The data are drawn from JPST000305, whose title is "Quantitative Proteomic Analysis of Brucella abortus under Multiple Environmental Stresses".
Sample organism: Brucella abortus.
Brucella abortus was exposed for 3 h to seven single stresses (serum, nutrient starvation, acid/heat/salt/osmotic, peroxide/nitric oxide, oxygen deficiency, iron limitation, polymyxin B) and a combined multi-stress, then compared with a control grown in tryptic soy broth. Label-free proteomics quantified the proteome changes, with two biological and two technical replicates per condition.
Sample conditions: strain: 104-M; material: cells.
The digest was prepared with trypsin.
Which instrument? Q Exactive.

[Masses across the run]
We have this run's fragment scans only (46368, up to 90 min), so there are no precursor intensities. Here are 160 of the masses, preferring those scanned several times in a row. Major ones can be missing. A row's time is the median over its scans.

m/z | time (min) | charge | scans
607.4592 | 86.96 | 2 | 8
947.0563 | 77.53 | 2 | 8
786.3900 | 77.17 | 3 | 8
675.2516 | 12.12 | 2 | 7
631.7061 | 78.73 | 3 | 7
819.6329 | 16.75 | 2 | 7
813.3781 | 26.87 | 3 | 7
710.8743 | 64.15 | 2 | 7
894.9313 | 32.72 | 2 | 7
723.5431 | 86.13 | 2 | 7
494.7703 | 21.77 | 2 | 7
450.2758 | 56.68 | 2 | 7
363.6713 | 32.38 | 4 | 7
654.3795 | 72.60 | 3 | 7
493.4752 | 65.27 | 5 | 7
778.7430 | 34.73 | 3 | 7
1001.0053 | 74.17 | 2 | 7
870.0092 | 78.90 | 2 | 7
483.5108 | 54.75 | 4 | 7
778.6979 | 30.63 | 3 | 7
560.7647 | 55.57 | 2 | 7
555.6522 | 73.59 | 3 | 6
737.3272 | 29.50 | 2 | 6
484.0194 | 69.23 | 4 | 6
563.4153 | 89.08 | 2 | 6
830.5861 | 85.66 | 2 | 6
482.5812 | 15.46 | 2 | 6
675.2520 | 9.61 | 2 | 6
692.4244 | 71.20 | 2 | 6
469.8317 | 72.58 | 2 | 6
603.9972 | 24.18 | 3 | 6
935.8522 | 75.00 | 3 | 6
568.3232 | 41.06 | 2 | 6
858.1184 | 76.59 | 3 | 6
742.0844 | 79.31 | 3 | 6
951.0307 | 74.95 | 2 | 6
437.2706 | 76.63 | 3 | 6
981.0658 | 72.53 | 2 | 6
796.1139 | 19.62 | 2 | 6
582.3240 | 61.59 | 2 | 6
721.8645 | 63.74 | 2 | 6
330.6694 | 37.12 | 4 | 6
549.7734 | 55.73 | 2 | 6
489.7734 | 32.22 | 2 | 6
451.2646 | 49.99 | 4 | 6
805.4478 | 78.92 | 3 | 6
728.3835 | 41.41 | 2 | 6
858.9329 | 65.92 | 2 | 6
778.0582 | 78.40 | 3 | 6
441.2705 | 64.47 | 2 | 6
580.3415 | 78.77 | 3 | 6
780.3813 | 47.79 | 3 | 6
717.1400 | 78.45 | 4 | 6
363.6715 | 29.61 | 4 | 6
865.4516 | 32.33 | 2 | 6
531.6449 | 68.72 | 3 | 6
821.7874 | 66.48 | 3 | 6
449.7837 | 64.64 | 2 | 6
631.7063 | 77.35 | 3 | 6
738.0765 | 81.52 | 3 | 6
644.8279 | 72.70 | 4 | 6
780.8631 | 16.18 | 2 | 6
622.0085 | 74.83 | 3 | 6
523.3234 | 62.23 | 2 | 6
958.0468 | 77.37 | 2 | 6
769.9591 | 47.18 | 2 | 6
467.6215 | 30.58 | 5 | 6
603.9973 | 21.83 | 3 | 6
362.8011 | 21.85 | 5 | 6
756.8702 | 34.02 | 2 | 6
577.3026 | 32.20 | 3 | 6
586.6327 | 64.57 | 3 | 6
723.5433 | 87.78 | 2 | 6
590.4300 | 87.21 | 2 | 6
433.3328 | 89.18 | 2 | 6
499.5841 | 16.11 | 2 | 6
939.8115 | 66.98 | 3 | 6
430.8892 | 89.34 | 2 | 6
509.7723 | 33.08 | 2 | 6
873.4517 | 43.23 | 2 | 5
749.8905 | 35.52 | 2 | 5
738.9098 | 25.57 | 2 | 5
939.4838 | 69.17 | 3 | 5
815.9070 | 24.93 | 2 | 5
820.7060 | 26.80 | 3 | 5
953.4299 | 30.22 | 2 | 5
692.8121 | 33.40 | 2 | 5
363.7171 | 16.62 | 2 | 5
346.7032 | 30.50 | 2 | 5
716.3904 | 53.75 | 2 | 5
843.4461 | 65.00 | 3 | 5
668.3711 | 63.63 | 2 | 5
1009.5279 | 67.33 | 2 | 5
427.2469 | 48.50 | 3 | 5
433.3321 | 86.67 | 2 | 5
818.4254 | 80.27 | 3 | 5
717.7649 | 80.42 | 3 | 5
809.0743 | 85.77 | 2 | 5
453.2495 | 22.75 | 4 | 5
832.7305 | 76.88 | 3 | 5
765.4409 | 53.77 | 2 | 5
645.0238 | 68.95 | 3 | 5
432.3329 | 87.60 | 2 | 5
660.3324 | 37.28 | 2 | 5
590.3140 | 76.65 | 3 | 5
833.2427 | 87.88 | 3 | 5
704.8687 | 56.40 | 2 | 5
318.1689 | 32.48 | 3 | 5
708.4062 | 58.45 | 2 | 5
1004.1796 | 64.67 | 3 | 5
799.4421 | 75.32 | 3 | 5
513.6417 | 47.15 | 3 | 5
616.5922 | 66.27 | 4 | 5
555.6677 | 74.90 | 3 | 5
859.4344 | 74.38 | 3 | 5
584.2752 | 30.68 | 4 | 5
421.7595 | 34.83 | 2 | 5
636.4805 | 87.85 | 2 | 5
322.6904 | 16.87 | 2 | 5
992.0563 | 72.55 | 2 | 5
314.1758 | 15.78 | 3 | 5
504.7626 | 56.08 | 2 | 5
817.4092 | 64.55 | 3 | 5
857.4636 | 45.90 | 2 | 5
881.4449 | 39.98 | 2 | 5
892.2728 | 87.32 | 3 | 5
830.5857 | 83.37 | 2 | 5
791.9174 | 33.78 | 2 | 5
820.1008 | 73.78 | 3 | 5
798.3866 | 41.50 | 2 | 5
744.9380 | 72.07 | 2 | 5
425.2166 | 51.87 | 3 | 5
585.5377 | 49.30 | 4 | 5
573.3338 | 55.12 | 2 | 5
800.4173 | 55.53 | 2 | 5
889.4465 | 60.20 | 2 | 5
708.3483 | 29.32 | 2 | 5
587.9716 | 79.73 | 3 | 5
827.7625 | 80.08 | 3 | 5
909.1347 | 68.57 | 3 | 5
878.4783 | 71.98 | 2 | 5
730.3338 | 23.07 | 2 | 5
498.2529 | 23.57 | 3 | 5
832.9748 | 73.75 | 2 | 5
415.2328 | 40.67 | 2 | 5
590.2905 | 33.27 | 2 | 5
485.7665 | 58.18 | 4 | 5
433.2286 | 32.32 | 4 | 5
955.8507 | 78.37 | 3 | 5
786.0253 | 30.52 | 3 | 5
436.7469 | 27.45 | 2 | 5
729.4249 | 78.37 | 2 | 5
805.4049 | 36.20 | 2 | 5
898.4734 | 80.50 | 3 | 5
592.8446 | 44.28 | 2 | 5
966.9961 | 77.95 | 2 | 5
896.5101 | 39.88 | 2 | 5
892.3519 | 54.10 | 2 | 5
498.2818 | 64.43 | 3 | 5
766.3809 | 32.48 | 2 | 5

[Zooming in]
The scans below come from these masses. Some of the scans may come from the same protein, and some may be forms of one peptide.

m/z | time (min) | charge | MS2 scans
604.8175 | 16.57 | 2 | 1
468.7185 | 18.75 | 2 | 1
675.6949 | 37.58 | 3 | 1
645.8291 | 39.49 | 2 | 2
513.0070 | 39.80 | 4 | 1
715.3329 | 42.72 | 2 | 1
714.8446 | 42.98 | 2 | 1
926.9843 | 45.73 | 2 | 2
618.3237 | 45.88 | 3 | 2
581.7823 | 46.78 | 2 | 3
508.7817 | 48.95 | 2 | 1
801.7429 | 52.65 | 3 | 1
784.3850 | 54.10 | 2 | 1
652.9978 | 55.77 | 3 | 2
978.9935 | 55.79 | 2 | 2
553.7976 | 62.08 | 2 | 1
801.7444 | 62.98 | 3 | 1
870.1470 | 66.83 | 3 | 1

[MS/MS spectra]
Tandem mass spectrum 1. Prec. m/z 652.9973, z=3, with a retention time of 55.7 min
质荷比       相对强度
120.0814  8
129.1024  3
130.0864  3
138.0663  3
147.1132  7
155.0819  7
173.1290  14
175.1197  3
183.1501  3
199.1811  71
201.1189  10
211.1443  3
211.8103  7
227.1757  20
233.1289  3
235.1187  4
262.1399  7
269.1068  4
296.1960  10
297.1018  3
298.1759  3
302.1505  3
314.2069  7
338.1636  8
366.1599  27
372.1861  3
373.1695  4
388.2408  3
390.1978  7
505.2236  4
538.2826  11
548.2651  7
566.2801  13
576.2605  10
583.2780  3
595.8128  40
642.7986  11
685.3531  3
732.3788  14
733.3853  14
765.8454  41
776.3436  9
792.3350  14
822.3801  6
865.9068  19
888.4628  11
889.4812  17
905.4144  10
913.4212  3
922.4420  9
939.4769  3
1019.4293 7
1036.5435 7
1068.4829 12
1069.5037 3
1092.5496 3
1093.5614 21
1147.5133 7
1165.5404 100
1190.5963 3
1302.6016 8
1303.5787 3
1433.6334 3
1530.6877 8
Proposed peptides:
  ILSLPMHPYLSEADQDK (prob. 99%)
From: DegT/DnrJ/EryC1/StrS family protein (BruAb1_1588, Q57BS1)
What each peak is: 147.1132 -> y(1) +K | 262.1399 -> y(2) +D | 390.1978 -> y(3) +Q | 505.2236 -> y(4) +D | 576.2605 -> y(5) +A | 792.3350 -> y(7) +SE | 905.4144 -> y(8) +L | 1068.4829 -> y(9) +Y | 1165.5404 -> y(10) +P | 583.2780 -> y(10)(2+) | 1302.6016 -> y(11) +H | 1433.6334 -> y(12) +M | 1530.6877 -> y(13) +P | 765.8454 -> y(13)(2+) | 822.3801 -> y(14)(2+) +L | 865.9068 -> y(15)(2+) +S | 922.4420 -> y(16)(2+) +L | 227.1757 -> b(2) +IL | 314.2069 -> b(3) +S | 129.1024 -> y(1)-18 | 130.0864 -> y(1)-17 | 372.1861 -> y(3)-18 | 373.1695 -> y(3)-17 | 1147.5133 -> y(10)-18 | 642.7986 -> y(11)-18(2+) | 296.1960 -> b(3)-18 | 199.1811 -> a(2) | 183.1501 -> internal LP-28 | 211.1443 -> internal LP | 235.1187 -> internal HP | 269.1068 -> internal MH | 298.1759 -> internal SLP | 366.1599 -> internal PMH

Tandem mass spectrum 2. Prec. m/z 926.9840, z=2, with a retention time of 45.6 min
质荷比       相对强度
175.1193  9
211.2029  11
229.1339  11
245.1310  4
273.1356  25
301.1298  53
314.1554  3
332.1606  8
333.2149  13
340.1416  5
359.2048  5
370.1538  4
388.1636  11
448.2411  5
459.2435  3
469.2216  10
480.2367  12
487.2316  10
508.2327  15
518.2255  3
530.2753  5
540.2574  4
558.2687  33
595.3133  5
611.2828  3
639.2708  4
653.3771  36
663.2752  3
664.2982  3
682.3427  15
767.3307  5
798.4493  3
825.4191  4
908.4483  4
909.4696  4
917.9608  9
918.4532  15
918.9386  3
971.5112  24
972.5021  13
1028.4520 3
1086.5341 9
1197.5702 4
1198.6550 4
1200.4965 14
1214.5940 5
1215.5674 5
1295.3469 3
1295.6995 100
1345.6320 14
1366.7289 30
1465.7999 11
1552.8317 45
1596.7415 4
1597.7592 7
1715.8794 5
Proposed peptides:
  HYSVAPGGLPVSESLPSR (prob. 99%)
From: DegT/DnrJ/EryC1/StrS family protein (BruAb1_1588, Q57BS1)
What each peak is: 175.1193 -> y(1) +R | 359.2048 -> y(3) +PS | 971.5112 -> y(9) | 1198.6550 -> y(12) +GGL | 1295.6995 -> y(13) +P | 1366.7289 -> y(14) +A | 1465.7999 -> y(15) +V | 1552.8317 -> y(16) +S | 1715.8794 -> y(17) +Y | 301.1298 -> b(2) +HY | 388.1636 -> b(3) +S | 487.2316 -> b(4) +V | 558.2687 -> b(5) +A | 370.1538 -> b(3)-18 | 469.2216 -> b(4)-18 | 540.2574 -> b(5)-18 | 682.3427 -> b(14)-18(2+) | 273.1356 -> a(2) | 530.2753 -> a(5)

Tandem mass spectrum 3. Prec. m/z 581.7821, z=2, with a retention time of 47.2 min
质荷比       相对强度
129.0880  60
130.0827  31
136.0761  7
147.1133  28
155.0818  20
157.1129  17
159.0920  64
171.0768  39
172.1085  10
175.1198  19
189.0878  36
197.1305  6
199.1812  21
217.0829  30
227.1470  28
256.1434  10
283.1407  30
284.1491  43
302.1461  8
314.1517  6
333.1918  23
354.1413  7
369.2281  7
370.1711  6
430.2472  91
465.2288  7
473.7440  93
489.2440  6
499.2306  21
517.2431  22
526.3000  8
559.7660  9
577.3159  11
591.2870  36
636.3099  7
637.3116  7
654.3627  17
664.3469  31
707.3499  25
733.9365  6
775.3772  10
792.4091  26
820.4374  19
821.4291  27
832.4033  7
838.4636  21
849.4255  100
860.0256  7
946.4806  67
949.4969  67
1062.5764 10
Proposed peptides:
  TDPGQSFPWK (prob. 99%)
From: N-acetylmuramoyl-L-alanine amidase (BruAb1_1439, Q57C65)
What each peak is: 147.1133 -> y(1) +K | 333.1918 -> y(2) +W | 430.2472 -> y(3) +P | 577.3159 -> y(4) +F | 664.3469 -> y(5) +S | 792.4091 -> y(6) +Q | 849.4255 -> y(7) +G | 946.4806 -> y(8) +P | 473.7440 -> y(8)(2+) | 217.0829 -> b(2) +TD | 775.3772 -> y(6)-17 | 832.4033 -> y(7)-17 | 465.2288 -> y(8)-17(2+) | 189.0878 -> a(2) | 155.0818 -> internal PG | 283.1407 -> internal PGQ | 370.1711 -> internal PGQS | 517.2431 -> internal PGQSF | 159.0920 -> Imm-W

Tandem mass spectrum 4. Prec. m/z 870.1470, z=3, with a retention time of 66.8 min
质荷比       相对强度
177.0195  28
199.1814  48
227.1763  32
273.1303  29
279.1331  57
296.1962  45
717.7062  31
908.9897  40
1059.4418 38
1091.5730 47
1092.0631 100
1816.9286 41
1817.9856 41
Relative to scan 1, the neutral mass is about 651.45 Da heavier. Recurring here: that scan's b(2). Moved by the same mass, divided by the ion's charge: that scan's y(10)(2+) to 908.9897 (y(16)(2+) here), y(13)(2+) to 1091.5730 (y(19)(2+) here).
Proposed peptides:
  ILSLPMHPYLSEADQDKIIGVIR (prob. 60%)
From: DegT/DnrJ/EryC1/StrS family protein (BruAb1_1588, Q57BS1), if the peptide is right
What each peak is: 908.9897 -> y(16)(2+) | 1091.5730 -> y(19)(2+) +PMH | 227.1763 -> b(2) +IL | 296.1962 -> b(3)-18 | 199.1814 -> a(2)

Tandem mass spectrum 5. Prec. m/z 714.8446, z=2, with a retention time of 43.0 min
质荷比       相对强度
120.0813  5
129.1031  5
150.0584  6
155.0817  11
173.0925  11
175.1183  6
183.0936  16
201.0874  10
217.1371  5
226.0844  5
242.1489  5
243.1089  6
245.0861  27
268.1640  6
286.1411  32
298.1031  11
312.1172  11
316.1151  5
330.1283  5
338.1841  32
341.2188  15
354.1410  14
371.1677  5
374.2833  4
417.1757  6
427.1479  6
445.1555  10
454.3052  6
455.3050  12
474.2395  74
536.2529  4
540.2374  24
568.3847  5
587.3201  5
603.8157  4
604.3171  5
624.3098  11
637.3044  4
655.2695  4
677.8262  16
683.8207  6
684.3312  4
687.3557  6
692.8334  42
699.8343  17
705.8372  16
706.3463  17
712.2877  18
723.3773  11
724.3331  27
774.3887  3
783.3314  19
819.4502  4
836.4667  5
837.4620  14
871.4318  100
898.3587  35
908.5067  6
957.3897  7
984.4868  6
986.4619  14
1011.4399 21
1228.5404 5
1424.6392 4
Proposed peptides:
  EAELDPSPNFGPR (prob. 99%)
From: N-acetylmuramoyl-L-alanine amidase (BruAb1_1439, Q57C65)
What each peak is: 175.1183 -> y(1) +R | 687.3557 -> y(6) | 774.3887 -> y(7) +S | 871.4318 -> y(8) +P | 986.4619 -> y(9) +D | 201.0874 -> b(2) +EA | 330.1283 -> b(3) +E | 312.1172 -> b(3)-18 | 540.2374 -> b(5)-18 | 173.0925 -> a(2) | 705.8372 -> precursor-18(2+) | 120.0813 -> Imm-F

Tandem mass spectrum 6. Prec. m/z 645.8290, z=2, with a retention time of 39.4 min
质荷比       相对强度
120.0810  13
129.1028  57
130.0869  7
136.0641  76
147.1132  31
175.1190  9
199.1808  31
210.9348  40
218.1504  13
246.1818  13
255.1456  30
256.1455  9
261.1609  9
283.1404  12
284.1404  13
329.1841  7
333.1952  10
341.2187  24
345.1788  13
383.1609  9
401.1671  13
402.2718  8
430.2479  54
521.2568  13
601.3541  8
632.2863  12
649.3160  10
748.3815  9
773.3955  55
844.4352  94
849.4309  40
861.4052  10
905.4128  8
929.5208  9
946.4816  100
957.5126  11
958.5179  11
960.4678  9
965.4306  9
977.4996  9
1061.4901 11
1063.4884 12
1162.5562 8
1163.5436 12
Compared with scan 3, this peptide measures about 128.09 Da heavier. Shared peaks include that scan's y(1), y(2), y(3), y(7) and y(8). Shifted by that mass: scan 3's b(2) to 345.1788 (b(3) here).
Proposed peptides:
  KTDPGQSFPWK (prob. 99%)
From: N-acetylmuramoyl-L-alanine amidase (BruAb1_1439, Q57C65)
What each peak is: 147.1132 -> y(1) +K | 333.1952 -> y(2) +W | 430.2479 -> y(3) +P | 849.4309 -> y(7) | 946.4816 -> y(8) +P | 1061.4901 -> y(9) +D | 1162.5562 -> y(10) +T | 345.1788 -> b(3) +KTD | 861.4052 -> b(8) | 129.1028 -> y(1)-18 | 130.0869 -> y(1)-17 | 283.1404 -> internal PGQ | 120.0810 -> Imm-F

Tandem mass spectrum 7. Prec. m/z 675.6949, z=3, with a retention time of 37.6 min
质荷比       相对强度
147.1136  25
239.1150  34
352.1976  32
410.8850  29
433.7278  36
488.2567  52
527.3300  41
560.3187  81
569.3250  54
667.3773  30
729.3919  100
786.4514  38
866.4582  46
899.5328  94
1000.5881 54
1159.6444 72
Proposed peptides:
  HEIRPENVLAHSDIAPAR (prob. 60%)
From: N-acetylmuramoyl-L-alanine amidase (BruAb1_1439, Q57C65), if the peptide is right
What each peak is: 527.3300 -> y(5) | 729.3919 -> y(7) +SD | 866.4582 -> y(8) +H | 433.7278 -> y(8)(2+) | 488.2567 -> b(8)(2+) | 1159.6444 -> b(10) +LA | 239.1150 -> a(2) | 352.1976 -> a(3)

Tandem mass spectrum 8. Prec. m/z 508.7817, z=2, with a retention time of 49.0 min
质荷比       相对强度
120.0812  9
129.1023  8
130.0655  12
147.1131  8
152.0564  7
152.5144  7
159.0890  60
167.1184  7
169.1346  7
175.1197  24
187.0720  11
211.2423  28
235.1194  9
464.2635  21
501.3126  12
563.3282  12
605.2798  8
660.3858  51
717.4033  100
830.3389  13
Proposed peptides:
  DAIGPVAAFR (prob. 99%)
From: PrpE, propionate--CoA ligase (prpE, Q57BE9)
What each peak is: 175.1197 -> y(1) +R | 464.2635 -> y(4) +AAF | 563.3282 -> y(5) +V | 660.3858 -> y(6) +P | 717.4033 -> y(7) +G | 187.0720 -> b(2) +DA | 120.0812 -> Imm-F

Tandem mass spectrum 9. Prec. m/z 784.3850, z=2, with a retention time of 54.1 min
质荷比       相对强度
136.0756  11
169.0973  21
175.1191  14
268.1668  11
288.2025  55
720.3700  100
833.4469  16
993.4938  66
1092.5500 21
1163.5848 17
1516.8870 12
Proposed peptides:
  YGSPAVC(+57.02)LPGYDIR (prob. 99%)
From: PrpE, propionate--CoA ligase (prpE, Q57BE9)
What each peak is: 175.1191 -> y(1) +R | 288.2025 -> y(2) +I | 720.3700 -> y(6) | 833.4469 -> y(7) +L | 993.4938 -> y(8) +C(+57.02) | 1092.5500 -> y(9) +V | 1163.5848 -> y(10) +A | 169.0973 -> internal PA | 268.1668 -> internal PAV | 136.0756 -> Imm-Y

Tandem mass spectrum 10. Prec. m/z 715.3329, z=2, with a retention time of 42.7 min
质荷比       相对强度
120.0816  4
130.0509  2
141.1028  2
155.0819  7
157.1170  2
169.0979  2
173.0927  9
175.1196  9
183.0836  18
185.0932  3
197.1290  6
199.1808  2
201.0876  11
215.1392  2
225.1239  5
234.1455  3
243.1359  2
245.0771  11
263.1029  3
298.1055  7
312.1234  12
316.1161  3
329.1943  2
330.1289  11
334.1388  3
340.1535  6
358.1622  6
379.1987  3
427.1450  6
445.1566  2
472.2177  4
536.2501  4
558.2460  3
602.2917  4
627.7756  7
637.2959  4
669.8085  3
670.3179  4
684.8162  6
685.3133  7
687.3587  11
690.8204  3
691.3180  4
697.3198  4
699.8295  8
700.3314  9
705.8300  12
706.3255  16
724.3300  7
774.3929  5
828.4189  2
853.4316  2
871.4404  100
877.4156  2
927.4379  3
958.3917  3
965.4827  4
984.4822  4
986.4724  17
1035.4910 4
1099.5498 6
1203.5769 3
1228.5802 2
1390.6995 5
Proposed peptides: unassigned

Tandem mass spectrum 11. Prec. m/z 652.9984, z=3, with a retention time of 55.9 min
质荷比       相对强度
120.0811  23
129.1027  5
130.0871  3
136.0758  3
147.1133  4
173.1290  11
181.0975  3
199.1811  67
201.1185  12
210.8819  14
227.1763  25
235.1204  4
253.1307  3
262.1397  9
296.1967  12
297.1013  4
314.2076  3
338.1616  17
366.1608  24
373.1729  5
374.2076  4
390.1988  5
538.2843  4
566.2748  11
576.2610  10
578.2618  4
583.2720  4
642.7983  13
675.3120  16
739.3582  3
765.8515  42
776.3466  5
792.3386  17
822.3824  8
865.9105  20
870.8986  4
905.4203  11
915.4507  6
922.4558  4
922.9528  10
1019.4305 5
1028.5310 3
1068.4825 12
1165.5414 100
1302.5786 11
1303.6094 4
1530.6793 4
The same precursor as scan 1 and at about the same time. Shared peaks include that scan's y(10), y(10)(2+), y(11), y(13), y(13)(2+), y(14)(2+), y(15)(2+) and y(16)(2+).
Proposed peptides:
  ILSLPMHPYLSEADQDK (prob. 99%)
From: DegT/DnrJ/EryC1/StrS family protein (BruAb1_1588, Q57BS1)
What each peak is: 147.1133 -> y(1) +K | 262.1397 -> y(2) +D | 390.1988 -> y(3) +Q | 576.2610 -> y(5) +AD | 792.3386 -> y(7) +SE | 905.4203 -> y(8) +L | 1068.4825 -> y(9) +Y | 1165.5414 -> y(10) +P | 583.2720 -> y(10)(2+) | 1302.5786 -> y(11) +H | 1530.6793 -> y(13) +PM | 765.8515 -> y(13)(2+) | 822.3824 -> y(14)(2+) +L | 865.9105 -> y(15)(2+) +S | 922.4558 -> y(16)(2+) +L | 227.1763 -> b(2) +IL | 314.2076 -> b(3) +S | 129.1027 -> y(1)-18 | 130.0871 -> y(1)-17 | 373.1729 -> y(3)-17 | 642.7983 -> y(11)-18(2+) | 296.1967 -> b(3)-18 | 199.1811 -> a(2) | 235.1204 -> internal HP | 366.1608 -> internal PMH | 374.2076 -> internal PYL | 739.3582 -> internal PMHPYL | 136.0758 -> Imm-Y

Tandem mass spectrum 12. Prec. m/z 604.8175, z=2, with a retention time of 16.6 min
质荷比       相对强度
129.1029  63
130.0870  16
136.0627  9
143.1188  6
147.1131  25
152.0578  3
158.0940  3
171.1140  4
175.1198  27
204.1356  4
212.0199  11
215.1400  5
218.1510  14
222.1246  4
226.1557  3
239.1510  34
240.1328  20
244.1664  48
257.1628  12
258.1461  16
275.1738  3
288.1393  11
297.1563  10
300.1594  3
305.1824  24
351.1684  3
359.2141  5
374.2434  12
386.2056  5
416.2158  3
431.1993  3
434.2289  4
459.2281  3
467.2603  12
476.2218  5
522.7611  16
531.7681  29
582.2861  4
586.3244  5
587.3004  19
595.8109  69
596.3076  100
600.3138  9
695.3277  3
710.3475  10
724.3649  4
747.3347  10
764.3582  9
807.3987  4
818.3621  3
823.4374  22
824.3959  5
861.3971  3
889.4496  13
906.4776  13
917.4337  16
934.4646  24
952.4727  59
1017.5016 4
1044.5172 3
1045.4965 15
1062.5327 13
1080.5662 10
Proposed peptides: unassigned

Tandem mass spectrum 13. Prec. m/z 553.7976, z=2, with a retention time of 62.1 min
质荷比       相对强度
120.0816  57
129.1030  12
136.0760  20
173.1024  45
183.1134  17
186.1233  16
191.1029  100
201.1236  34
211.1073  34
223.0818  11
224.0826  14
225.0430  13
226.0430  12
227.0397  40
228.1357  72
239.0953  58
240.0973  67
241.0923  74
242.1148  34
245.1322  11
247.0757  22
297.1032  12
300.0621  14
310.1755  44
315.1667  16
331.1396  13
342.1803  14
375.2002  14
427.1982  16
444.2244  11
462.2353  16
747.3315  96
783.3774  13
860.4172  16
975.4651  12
Proposed peptides:
  LNFSLQNVTA (prob. 80%)
From: N-acetylmuramoyl-L-alanine amidase (BruAb1_1439, Q57C65), if the peptide is right
What each peak is: 191.1029 -> y(2) +TA | 228.1357 -> b(2) +LN | 375.2002 -> b(3) +F | 462.2353 -> b(4) +S | 211.1073 -> b(2)-17 | 444.2244 -> b(4)-18 | 315.1667 -> internal NVT | 120.0816 -> Imm-F

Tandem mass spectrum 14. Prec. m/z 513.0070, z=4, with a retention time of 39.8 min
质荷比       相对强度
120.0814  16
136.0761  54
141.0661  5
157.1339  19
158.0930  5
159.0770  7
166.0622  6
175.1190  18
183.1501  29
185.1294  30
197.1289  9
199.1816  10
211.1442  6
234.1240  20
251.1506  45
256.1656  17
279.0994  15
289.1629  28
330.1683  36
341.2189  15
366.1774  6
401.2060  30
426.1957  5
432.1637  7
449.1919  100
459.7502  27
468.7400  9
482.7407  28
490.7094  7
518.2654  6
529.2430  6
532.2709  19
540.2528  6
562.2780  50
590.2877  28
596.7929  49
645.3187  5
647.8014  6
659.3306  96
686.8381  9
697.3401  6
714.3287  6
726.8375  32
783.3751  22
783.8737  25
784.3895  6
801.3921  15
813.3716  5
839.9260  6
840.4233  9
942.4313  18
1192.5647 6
Proposed peptides:
  LHDAGIGHYVEPTPIC(+57.02)GGR (prob. 99%)
From: N-acetylmuramoyl-L-alanine amidase (BruAb1_1439, Q57C65)
What each peak is: 175.1190 -> y(1) +R | 289.1629 -> y(3) +GG | 449.1919 -> y(4) +C(+57.02) | 562.2780 -> y(5) +I | 659.3306 -> y(6) +P | 330.1683 -> y(6)(2+) | 251.1506 -> b(2) +LH | 366.1774 -> b(3) +D | 401.2060 -> b(8)(2+) | 482.7407 -> b(9)(2+) +Y | 532.2709 -> b(10)(2+) +V | 1192.5647 -> b(11) +E | 596.7929 -> b(11)(2+) | 645.3187 -> b(12)(2+) +P | 158.0930 -> y(1)-17 | 432.1637 -> y(4)-17 | 686.8381 -> b(13)-18(2+) | 183.1501 -> internal PI-28 | 211.1442 -> internal PI | 529.2430 -> internal HYVE | 136.0761 -> Imm-Y

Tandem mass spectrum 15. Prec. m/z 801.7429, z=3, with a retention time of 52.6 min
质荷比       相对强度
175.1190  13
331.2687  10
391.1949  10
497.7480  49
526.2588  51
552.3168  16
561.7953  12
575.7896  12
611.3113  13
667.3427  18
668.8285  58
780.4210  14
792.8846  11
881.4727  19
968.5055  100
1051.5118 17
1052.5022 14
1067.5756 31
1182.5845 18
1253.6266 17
Proposed peptides:
  HFRPQNVDGVADVSTIDTLYR (prob. 99%)
From: N-acetylmuramoyl-L-alanine amidase (BruAb1_1439, Q57C65)
What each peak is: 175.1190 -> y(1) +R | 552.3168 -> y(4) +TLY | 667.3427 -> y(5) +D | 780.4210 -> y(6) +I | 881.4727 -> y(7) +T | 968.5055 -> y(8) +S | 1067.5756 -> y(9) +V | 1253.6266 -> y(11) +AD | 497.7480 -> b(8)(2+) | 1051.5118 -> b(9) +G | 526.2588 -> b(9)(2+) | 575.7896 -> b(10)(2+) +V | 611.3113 -> b(11)(2+) +A | 668.8285 -> b(12)(2+) +D

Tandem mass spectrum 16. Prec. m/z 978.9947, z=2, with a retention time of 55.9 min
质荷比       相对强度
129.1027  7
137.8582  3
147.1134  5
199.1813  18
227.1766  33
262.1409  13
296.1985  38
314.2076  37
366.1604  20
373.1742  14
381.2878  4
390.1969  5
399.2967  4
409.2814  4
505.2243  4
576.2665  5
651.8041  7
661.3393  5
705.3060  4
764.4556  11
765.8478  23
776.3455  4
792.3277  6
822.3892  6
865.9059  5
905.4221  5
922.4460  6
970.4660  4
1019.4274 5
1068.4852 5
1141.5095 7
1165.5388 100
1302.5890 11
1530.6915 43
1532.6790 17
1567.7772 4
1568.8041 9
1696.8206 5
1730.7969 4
The same neutral mass as scan 11, in a different charge state and at about the same time. The peaks in common include scan 11's y(9), y(10), y(11), y(13), y(13)(2+), y(14)(2+), y(15)(2+) and y(16)(2+).
Proposed peptides:
  ILSLPMHPYLSEADQDK (prob. 99%)
From: DegT/DnrJ/EryC1/StrS family protein (BruAb1_1588, Q57BS1)
What each peak is: 147.1134 -> y(1) +K | 262.1409 -> y(2) +D | 390.1969 -> y(3) +Q | 505.2243 -> y(4) +D | 576.2665 -> y(5) +A | 705.3060 -> y(6) +E | 792.3277 -> y(7) +S | 905.4221 -> y(8) +L | 1068.4852 -> y(9) +Y | 1165.5388 -> y(10) +P | 1302.5890 -> y(11) +H | 651.8041 -> y(11)(2+) | 1530.6915 -> y(13) +PM | 765.8478 -> y(13)(2+) | 822.3892 -> y(14)(2+) +L | 1730.7969 -> y(15) +S | 865.9059 -> y(15)(2+) | 922.4460 -> y(16)(2+) +L | 227.1766 -> b(2) +IL | 314.2076 -> b(3) +S | 1567.7772 -> b(14) | 129.1027 -> y(1)-18 | 373.1742 -> y(3)-17 | 296.1985 -> b(3)-18 | 409.2814 -> b(4)-18 | 199.1813 -> a(2) | 970.4660 -> precursor-17(2+) | 366.1604 -> internal PMH

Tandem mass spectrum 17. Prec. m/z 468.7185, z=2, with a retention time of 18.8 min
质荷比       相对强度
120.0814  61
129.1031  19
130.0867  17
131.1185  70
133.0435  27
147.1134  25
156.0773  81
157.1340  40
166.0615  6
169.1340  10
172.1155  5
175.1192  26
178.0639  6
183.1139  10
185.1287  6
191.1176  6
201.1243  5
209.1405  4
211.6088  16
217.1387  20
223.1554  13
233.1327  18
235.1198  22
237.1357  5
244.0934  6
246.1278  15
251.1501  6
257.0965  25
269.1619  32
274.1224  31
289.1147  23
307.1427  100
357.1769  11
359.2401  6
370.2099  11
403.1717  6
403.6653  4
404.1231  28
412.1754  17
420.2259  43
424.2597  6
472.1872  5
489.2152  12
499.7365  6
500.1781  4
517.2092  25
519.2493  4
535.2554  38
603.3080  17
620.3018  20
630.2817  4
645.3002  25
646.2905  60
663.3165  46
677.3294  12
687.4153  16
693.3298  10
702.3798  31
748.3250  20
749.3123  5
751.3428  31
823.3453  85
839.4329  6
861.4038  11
Proposed peptides:
  LC(+57.02)QDIC(+57.02)K (prob. 99%)
From: N-acetylmuramoyl-L-alanine amidase (BruAb1_1439, Q57C65)
What each peak is: 147.1134 -> y(1) +K | 307.1427 -> y(2) +C(+57.02) | 420.2259 -> y(3) +I | 535.2554 -> y(4) +D | 663.3165 -> y(5) +Q | 823.3453 -> y(6) +C(+57.02) | 412.1754 -> y(6)(2+) | 274.1224 -> b(2) +LC(+57.02) | 517.2092 -> b(4) +QD | 129.1031 -> y(1)-18 | 130.0867 -> y(1)-17 | 645.3002 -> y(5)-18 | 646.2905 -> y(5)-17 | 403.1717 -> y(6)-18(2+) | 403.6653 -> y(6)-17(2+) | 500.1781 -> b(4)-17 | 246.1278 -> a(2) | 489.2152 -> a(4) | 357.1769 -> internal QDI | 404.1231 -> internal C(+57.02)QD | 133.0435 -> Imm-C(cam)

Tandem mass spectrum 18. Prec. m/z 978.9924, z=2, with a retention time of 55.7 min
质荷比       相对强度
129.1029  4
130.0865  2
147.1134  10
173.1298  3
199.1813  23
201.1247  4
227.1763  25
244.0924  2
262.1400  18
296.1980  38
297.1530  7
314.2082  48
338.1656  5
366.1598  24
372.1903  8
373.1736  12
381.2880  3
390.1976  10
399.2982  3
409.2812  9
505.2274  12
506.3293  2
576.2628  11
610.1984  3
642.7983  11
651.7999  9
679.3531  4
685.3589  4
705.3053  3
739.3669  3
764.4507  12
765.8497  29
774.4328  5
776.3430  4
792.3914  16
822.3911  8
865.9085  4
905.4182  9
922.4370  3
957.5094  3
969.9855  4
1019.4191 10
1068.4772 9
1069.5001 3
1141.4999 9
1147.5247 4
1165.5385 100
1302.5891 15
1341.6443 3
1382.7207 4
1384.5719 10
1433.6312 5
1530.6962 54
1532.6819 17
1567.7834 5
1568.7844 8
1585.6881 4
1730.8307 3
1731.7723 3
Same neutral mass as scan 1, in a different charge state and at about the same time. Recurring here: that scan's y(10), y(11), y(12), y(13), y(13)(2+), y(14)(2+), y(15)(2+) and y(16)(2+).
Proposed peptides:
  ILSLPMHPYLSEADQDK (prob. 99%)
From: DegT/DnrJ/EryC1/StrS family protein (BruAb1_1588, Q57BS1)
What each peak is: 147.1134 -> y(1) +K | 262.1400 -> y(2) +D | 390.1976 -> y(3) +Q | 505.2274 -> y(4) +D | 576.2628 -> y(5) +A | 705.3053 -> y(6) +E | 905.4182 -> y(8) +LS | 1068.4772 -> y(9) +Y | 1165.5385 -> y(10) +P | 1302.5891 -> y(11) +H | 651.7999 -> y(11)(2+) | 1433.6312 -> y(12) +M | 1530.6962 -> y(13) +P | 765.8497 -> y(13)(2+) | 822.3911 -> y(14)(2+) +L | 1730.8307 -> y(15) +S | 865.9085 -> y(15)(2+) | 922.4370 -> y(16)(2+) +L | 227.1763 -> b(2) +IL | 314.2082 -> b(3) +S | 1567.7834 -> b(14) | 129.1029 -> y(1)-18 | 130.0865 -> y(1)-17 | 372.1903 -> y(3)-18 | 373.1736 -> y(3)-17 | 1147.5247 -> y(10)-18 | 642.7983 -> y(11)-18(2+) | 296.1980 -> b(3)-18 | 409.2812 -> b(4)-18 | 506.3293 -> b(5)-18 | 774.4328 -> b(7)-18 | 199.1813 -> a(2) | 969.9855 -> precursor-18(2+) | 173.1298 -> internal LS-28 | 201.1247 -> internal LS | 244.0924 -> internal DQ | 366.1598 -> internal PMH | 1568.7844 -> b(14) iso1

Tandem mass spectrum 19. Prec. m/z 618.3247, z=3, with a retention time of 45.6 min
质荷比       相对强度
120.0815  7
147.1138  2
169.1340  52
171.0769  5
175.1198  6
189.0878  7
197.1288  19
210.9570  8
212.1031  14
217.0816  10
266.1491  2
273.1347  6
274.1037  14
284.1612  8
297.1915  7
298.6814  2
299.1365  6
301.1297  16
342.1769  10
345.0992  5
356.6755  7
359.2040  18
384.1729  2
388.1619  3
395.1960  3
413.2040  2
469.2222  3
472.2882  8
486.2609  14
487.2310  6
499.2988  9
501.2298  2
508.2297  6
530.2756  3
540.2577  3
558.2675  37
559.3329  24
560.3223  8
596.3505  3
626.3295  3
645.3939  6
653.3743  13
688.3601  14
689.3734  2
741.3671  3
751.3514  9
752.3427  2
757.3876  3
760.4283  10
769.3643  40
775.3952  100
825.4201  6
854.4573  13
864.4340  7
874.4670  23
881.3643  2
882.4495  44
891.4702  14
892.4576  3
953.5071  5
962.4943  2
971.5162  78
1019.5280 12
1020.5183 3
The same neutral mass as scan 2, in a different charge state and at about the same time. The peaks in common include scan 2's b(2), b(3), b(4), b(5), y(1), y(3) and y(9).
Proposed peptides:
  HYSVAPGGLPVSESLPSR (prob. 99%)
From: DegT/DnrJ/EryC1/StrS family protein (BruAb1_1588, Q57BS1)
What each peak is: 175.1198 -> y(1) +R | 359.2040 -> y(3) +PS | 472.2882 -> y(4) +L | 688.3601 -> y(6) +ES | 775.3952 -> y(7) +S | 874.4670 -> y(8) +V | 971.5162 -> y(9) +P | 486.2609 -> y(9)(2+) | 301.1297 -> b(2) +HY | 388.1619 -> b(3) +S | 487.2310 -> b(4) +V | 558.2675 -> b(5) +A | 356.6755 -> b(7)(2+) +PG | 769.3643 -> b(8) +G | 882.4495 -> b(9) +L | 342.1769 -> y(3)-17 | 757.3876 -> y(7)-18 | 953.5071 -> y(9)-18 | 469.2222 -> b(4)-18 | 540.2577 -> b(5)-18 | 751.3514 -> b(8)-18 | 864.4340 -> b(9)-18 | 273.1347 -> a(2) | 530.2756 -> a(5) | 741.3671 -> a(8) | 854.4573 -> a(9) | 169.1340 -> internal PV-28 | 189.0878 -> internal SE-28 | 197.1288 -> internal PV | 212.1031 -> internal PGG | 217.0816 -> internal SE | 266.1491 -> internal PVS-18 | 284.1612 -> internal PVS | 413.2040 -> internal PVSE

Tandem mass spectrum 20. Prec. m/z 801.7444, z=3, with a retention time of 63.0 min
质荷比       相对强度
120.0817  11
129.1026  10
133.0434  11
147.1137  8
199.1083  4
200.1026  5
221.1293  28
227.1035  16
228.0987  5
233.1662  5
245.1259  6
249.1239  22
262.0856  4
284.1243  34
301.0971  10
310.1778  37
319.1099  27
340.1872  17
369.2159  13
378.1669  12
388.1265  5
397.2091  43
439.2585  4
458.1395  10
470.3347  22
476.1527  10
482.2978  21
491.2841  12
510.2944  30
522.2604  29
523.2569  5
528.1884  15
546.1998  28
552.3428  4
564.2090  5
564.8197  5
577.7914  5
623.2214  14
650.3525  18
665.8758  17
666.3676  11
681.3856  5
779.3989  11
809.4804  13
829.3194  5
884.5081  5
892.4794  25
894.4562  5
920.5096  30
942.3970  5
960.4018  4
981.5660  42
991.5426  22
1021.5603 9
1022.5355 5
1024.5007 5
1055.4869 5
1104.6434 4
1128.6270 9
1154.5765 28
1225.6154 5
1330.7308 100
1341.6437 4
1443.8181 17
Proposed peptides:
  SGTC(+57.02)GTPGEILPELVLEKPDYK (prob. 99%)
From: N-acetylmuramoyl-L-alanine amidase (BruAb1_1439, Q57C65)
What each peak is: 147.1137 -> y(1) +K | 310.1778 -> y(2) +Y | 522.2604 -> y(4) +PD | 650.3525 -> y(5) +K | 779.3989 -> y(6) +E | 892.4794 -> y(7) +L | 991.5426 -> y(8) +V | 1104.6434 -> y(9) +L | 1330.7308 -> y(11) +PE | 665.8758 -> y(11)(2+) | 1443.8181 -> y(12) +L | 920.5096 -> y(16)(2+) | 564.2090 -> b(6) | 960.4018 -> b(10) | 129.1026 -> y(1)-18 | 228.0987 -> b(3)-18 | 388.1265 -> b(4)-18 | 546.1998 -> b(6)-18 | 829.3194 -> b(9)-18 | 942.3970 -> b(10)-18 | 1055.4869 -> b(11)-18 | 284.1243 -> internal PGE | 301.0971 -> internal GTC(+57.02)-18 | 319.1099 -> internal GTC(+57.02) | 340.1872 -> internal LPE | 397.2091 -> internal PGEI | 439.2585 -> internal PELV | 510.2944 -> internal PGEIL | 552.3428 -> internal PELVL | 681.3856 -> internal PELVLE | 133.0434 -> Imm-C(cam)
Further peaks fit a co-eluting peptide: TFEAPYGEIVDFSK (2+), giving 249.1239 -> b(2) | 378.1669 -> b(3) | 894.4562 -> y(8) | 1154.5765 -> y(10) | 1225.6154 -> y(11)

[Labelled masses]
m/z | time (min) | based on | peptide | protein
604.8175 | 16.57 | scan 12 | unlabelled | -
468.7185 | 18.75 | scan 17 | LC(+57.02)QDIC(+57.02)K | N-acetylmuramoyl-L-alanine amidase (Q57C65)
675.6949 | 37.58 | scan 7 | HEIRPENVLAHSDIAPAR (uncertain) | N-acetylmuramoyl-L-alanine amidase (Q57C65), if the peptide is right
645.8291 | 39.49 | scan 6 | KTDPGQSFPWK | N-acetylmuramoyl-L-alanine amidase (Q57C65)
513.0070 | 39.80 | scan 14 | LHDAGIGHYVEPTPIC(+57.02)GGR | N-acetylmuramoyl-L-alanine amidase (Q57C65)
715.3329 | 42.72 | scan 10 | unlabelled | -
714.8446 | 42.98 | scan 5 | EAELDPSPNFGPR | N-acetylmuramoyl-L-alanine amidase (Q57C65)
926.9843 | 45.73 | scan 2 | HYSVAPGGLPVSESLPSR | DegT/DnrJ/EryC1/StrS family protein (Q57BS1)
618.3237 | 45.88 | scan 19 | HYSVAPGGLPVSESLPSR | DegT/DnrJ/EryC1/StrS family protein (Q57BS1)
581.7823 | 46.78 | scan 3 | TDPGQSFPWK | N-acetylmuramoyl-L-alanine amidase (Q57C65)
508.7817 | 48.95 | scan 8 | DAIGPVAAFR | prpE
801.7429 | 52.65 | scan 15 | HFRPQNVDGVADVSTIDTLYR | N-acetylmuramoyl-L-alanine amidase (Q57C65)
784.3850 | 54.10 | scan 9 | YGSPAVC(+57.02)LPGYDIR | prpE
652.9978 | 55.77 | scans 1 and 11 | ILSLPMHPYLSEADQDK | DegT/DnrJ/EryC1/StrS family protein (Q57BS1)
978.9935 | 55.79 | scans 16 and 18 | ILSLPMHPYLSEADQDK | DegT/DnrJ/EryC1/StrS family protein (Q57BS1)
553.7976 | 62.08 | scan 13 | LNFSLQNVTA (uncertain) | N-acetylmuramoyl-L-alanine amidase (Q57C65), if the peptide is right
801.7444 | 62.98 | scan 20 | SGTC(+57.02)GTPGEILPELVLEKPDYK | N-acetylmuramoyl-L-alanine amidase (Q57C65)
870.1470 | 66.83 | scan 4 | ILSLPMHPYLSEADQDKIIGVIR (uncertain) | DegT/DnrJ/EryC1/StrS family protein (Q57BS1), if the peptide is right

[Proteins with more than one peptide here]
- Scans 1, 2, 11, 16, 18 and 19: 2 peptides of DegT/DnrJ/EryC1/StrS family protein (BruAb1_1588, Q57BS1). These scans cover residues 327-361 of its 374 residues. Scan 4 may belong here too.
- Scans 3, 5, 6, 14, 15, 17 and 20: 7 peptides of N-acetylmuramoyl-L-alanine amidase (BruAb1_1439, Q57C65). These scans cover residues 2-36, 137-143, 163-173, 175-193 and 238-258 of its 268 residues. Scans 7 and 13 may belong here too.
- Scans 8 and 9: 2 peptides of PrpE, propionate--CoA ligase (prpE, Q57BE9). These scans cover residues 415-428 and 568-577 of its 636 residues.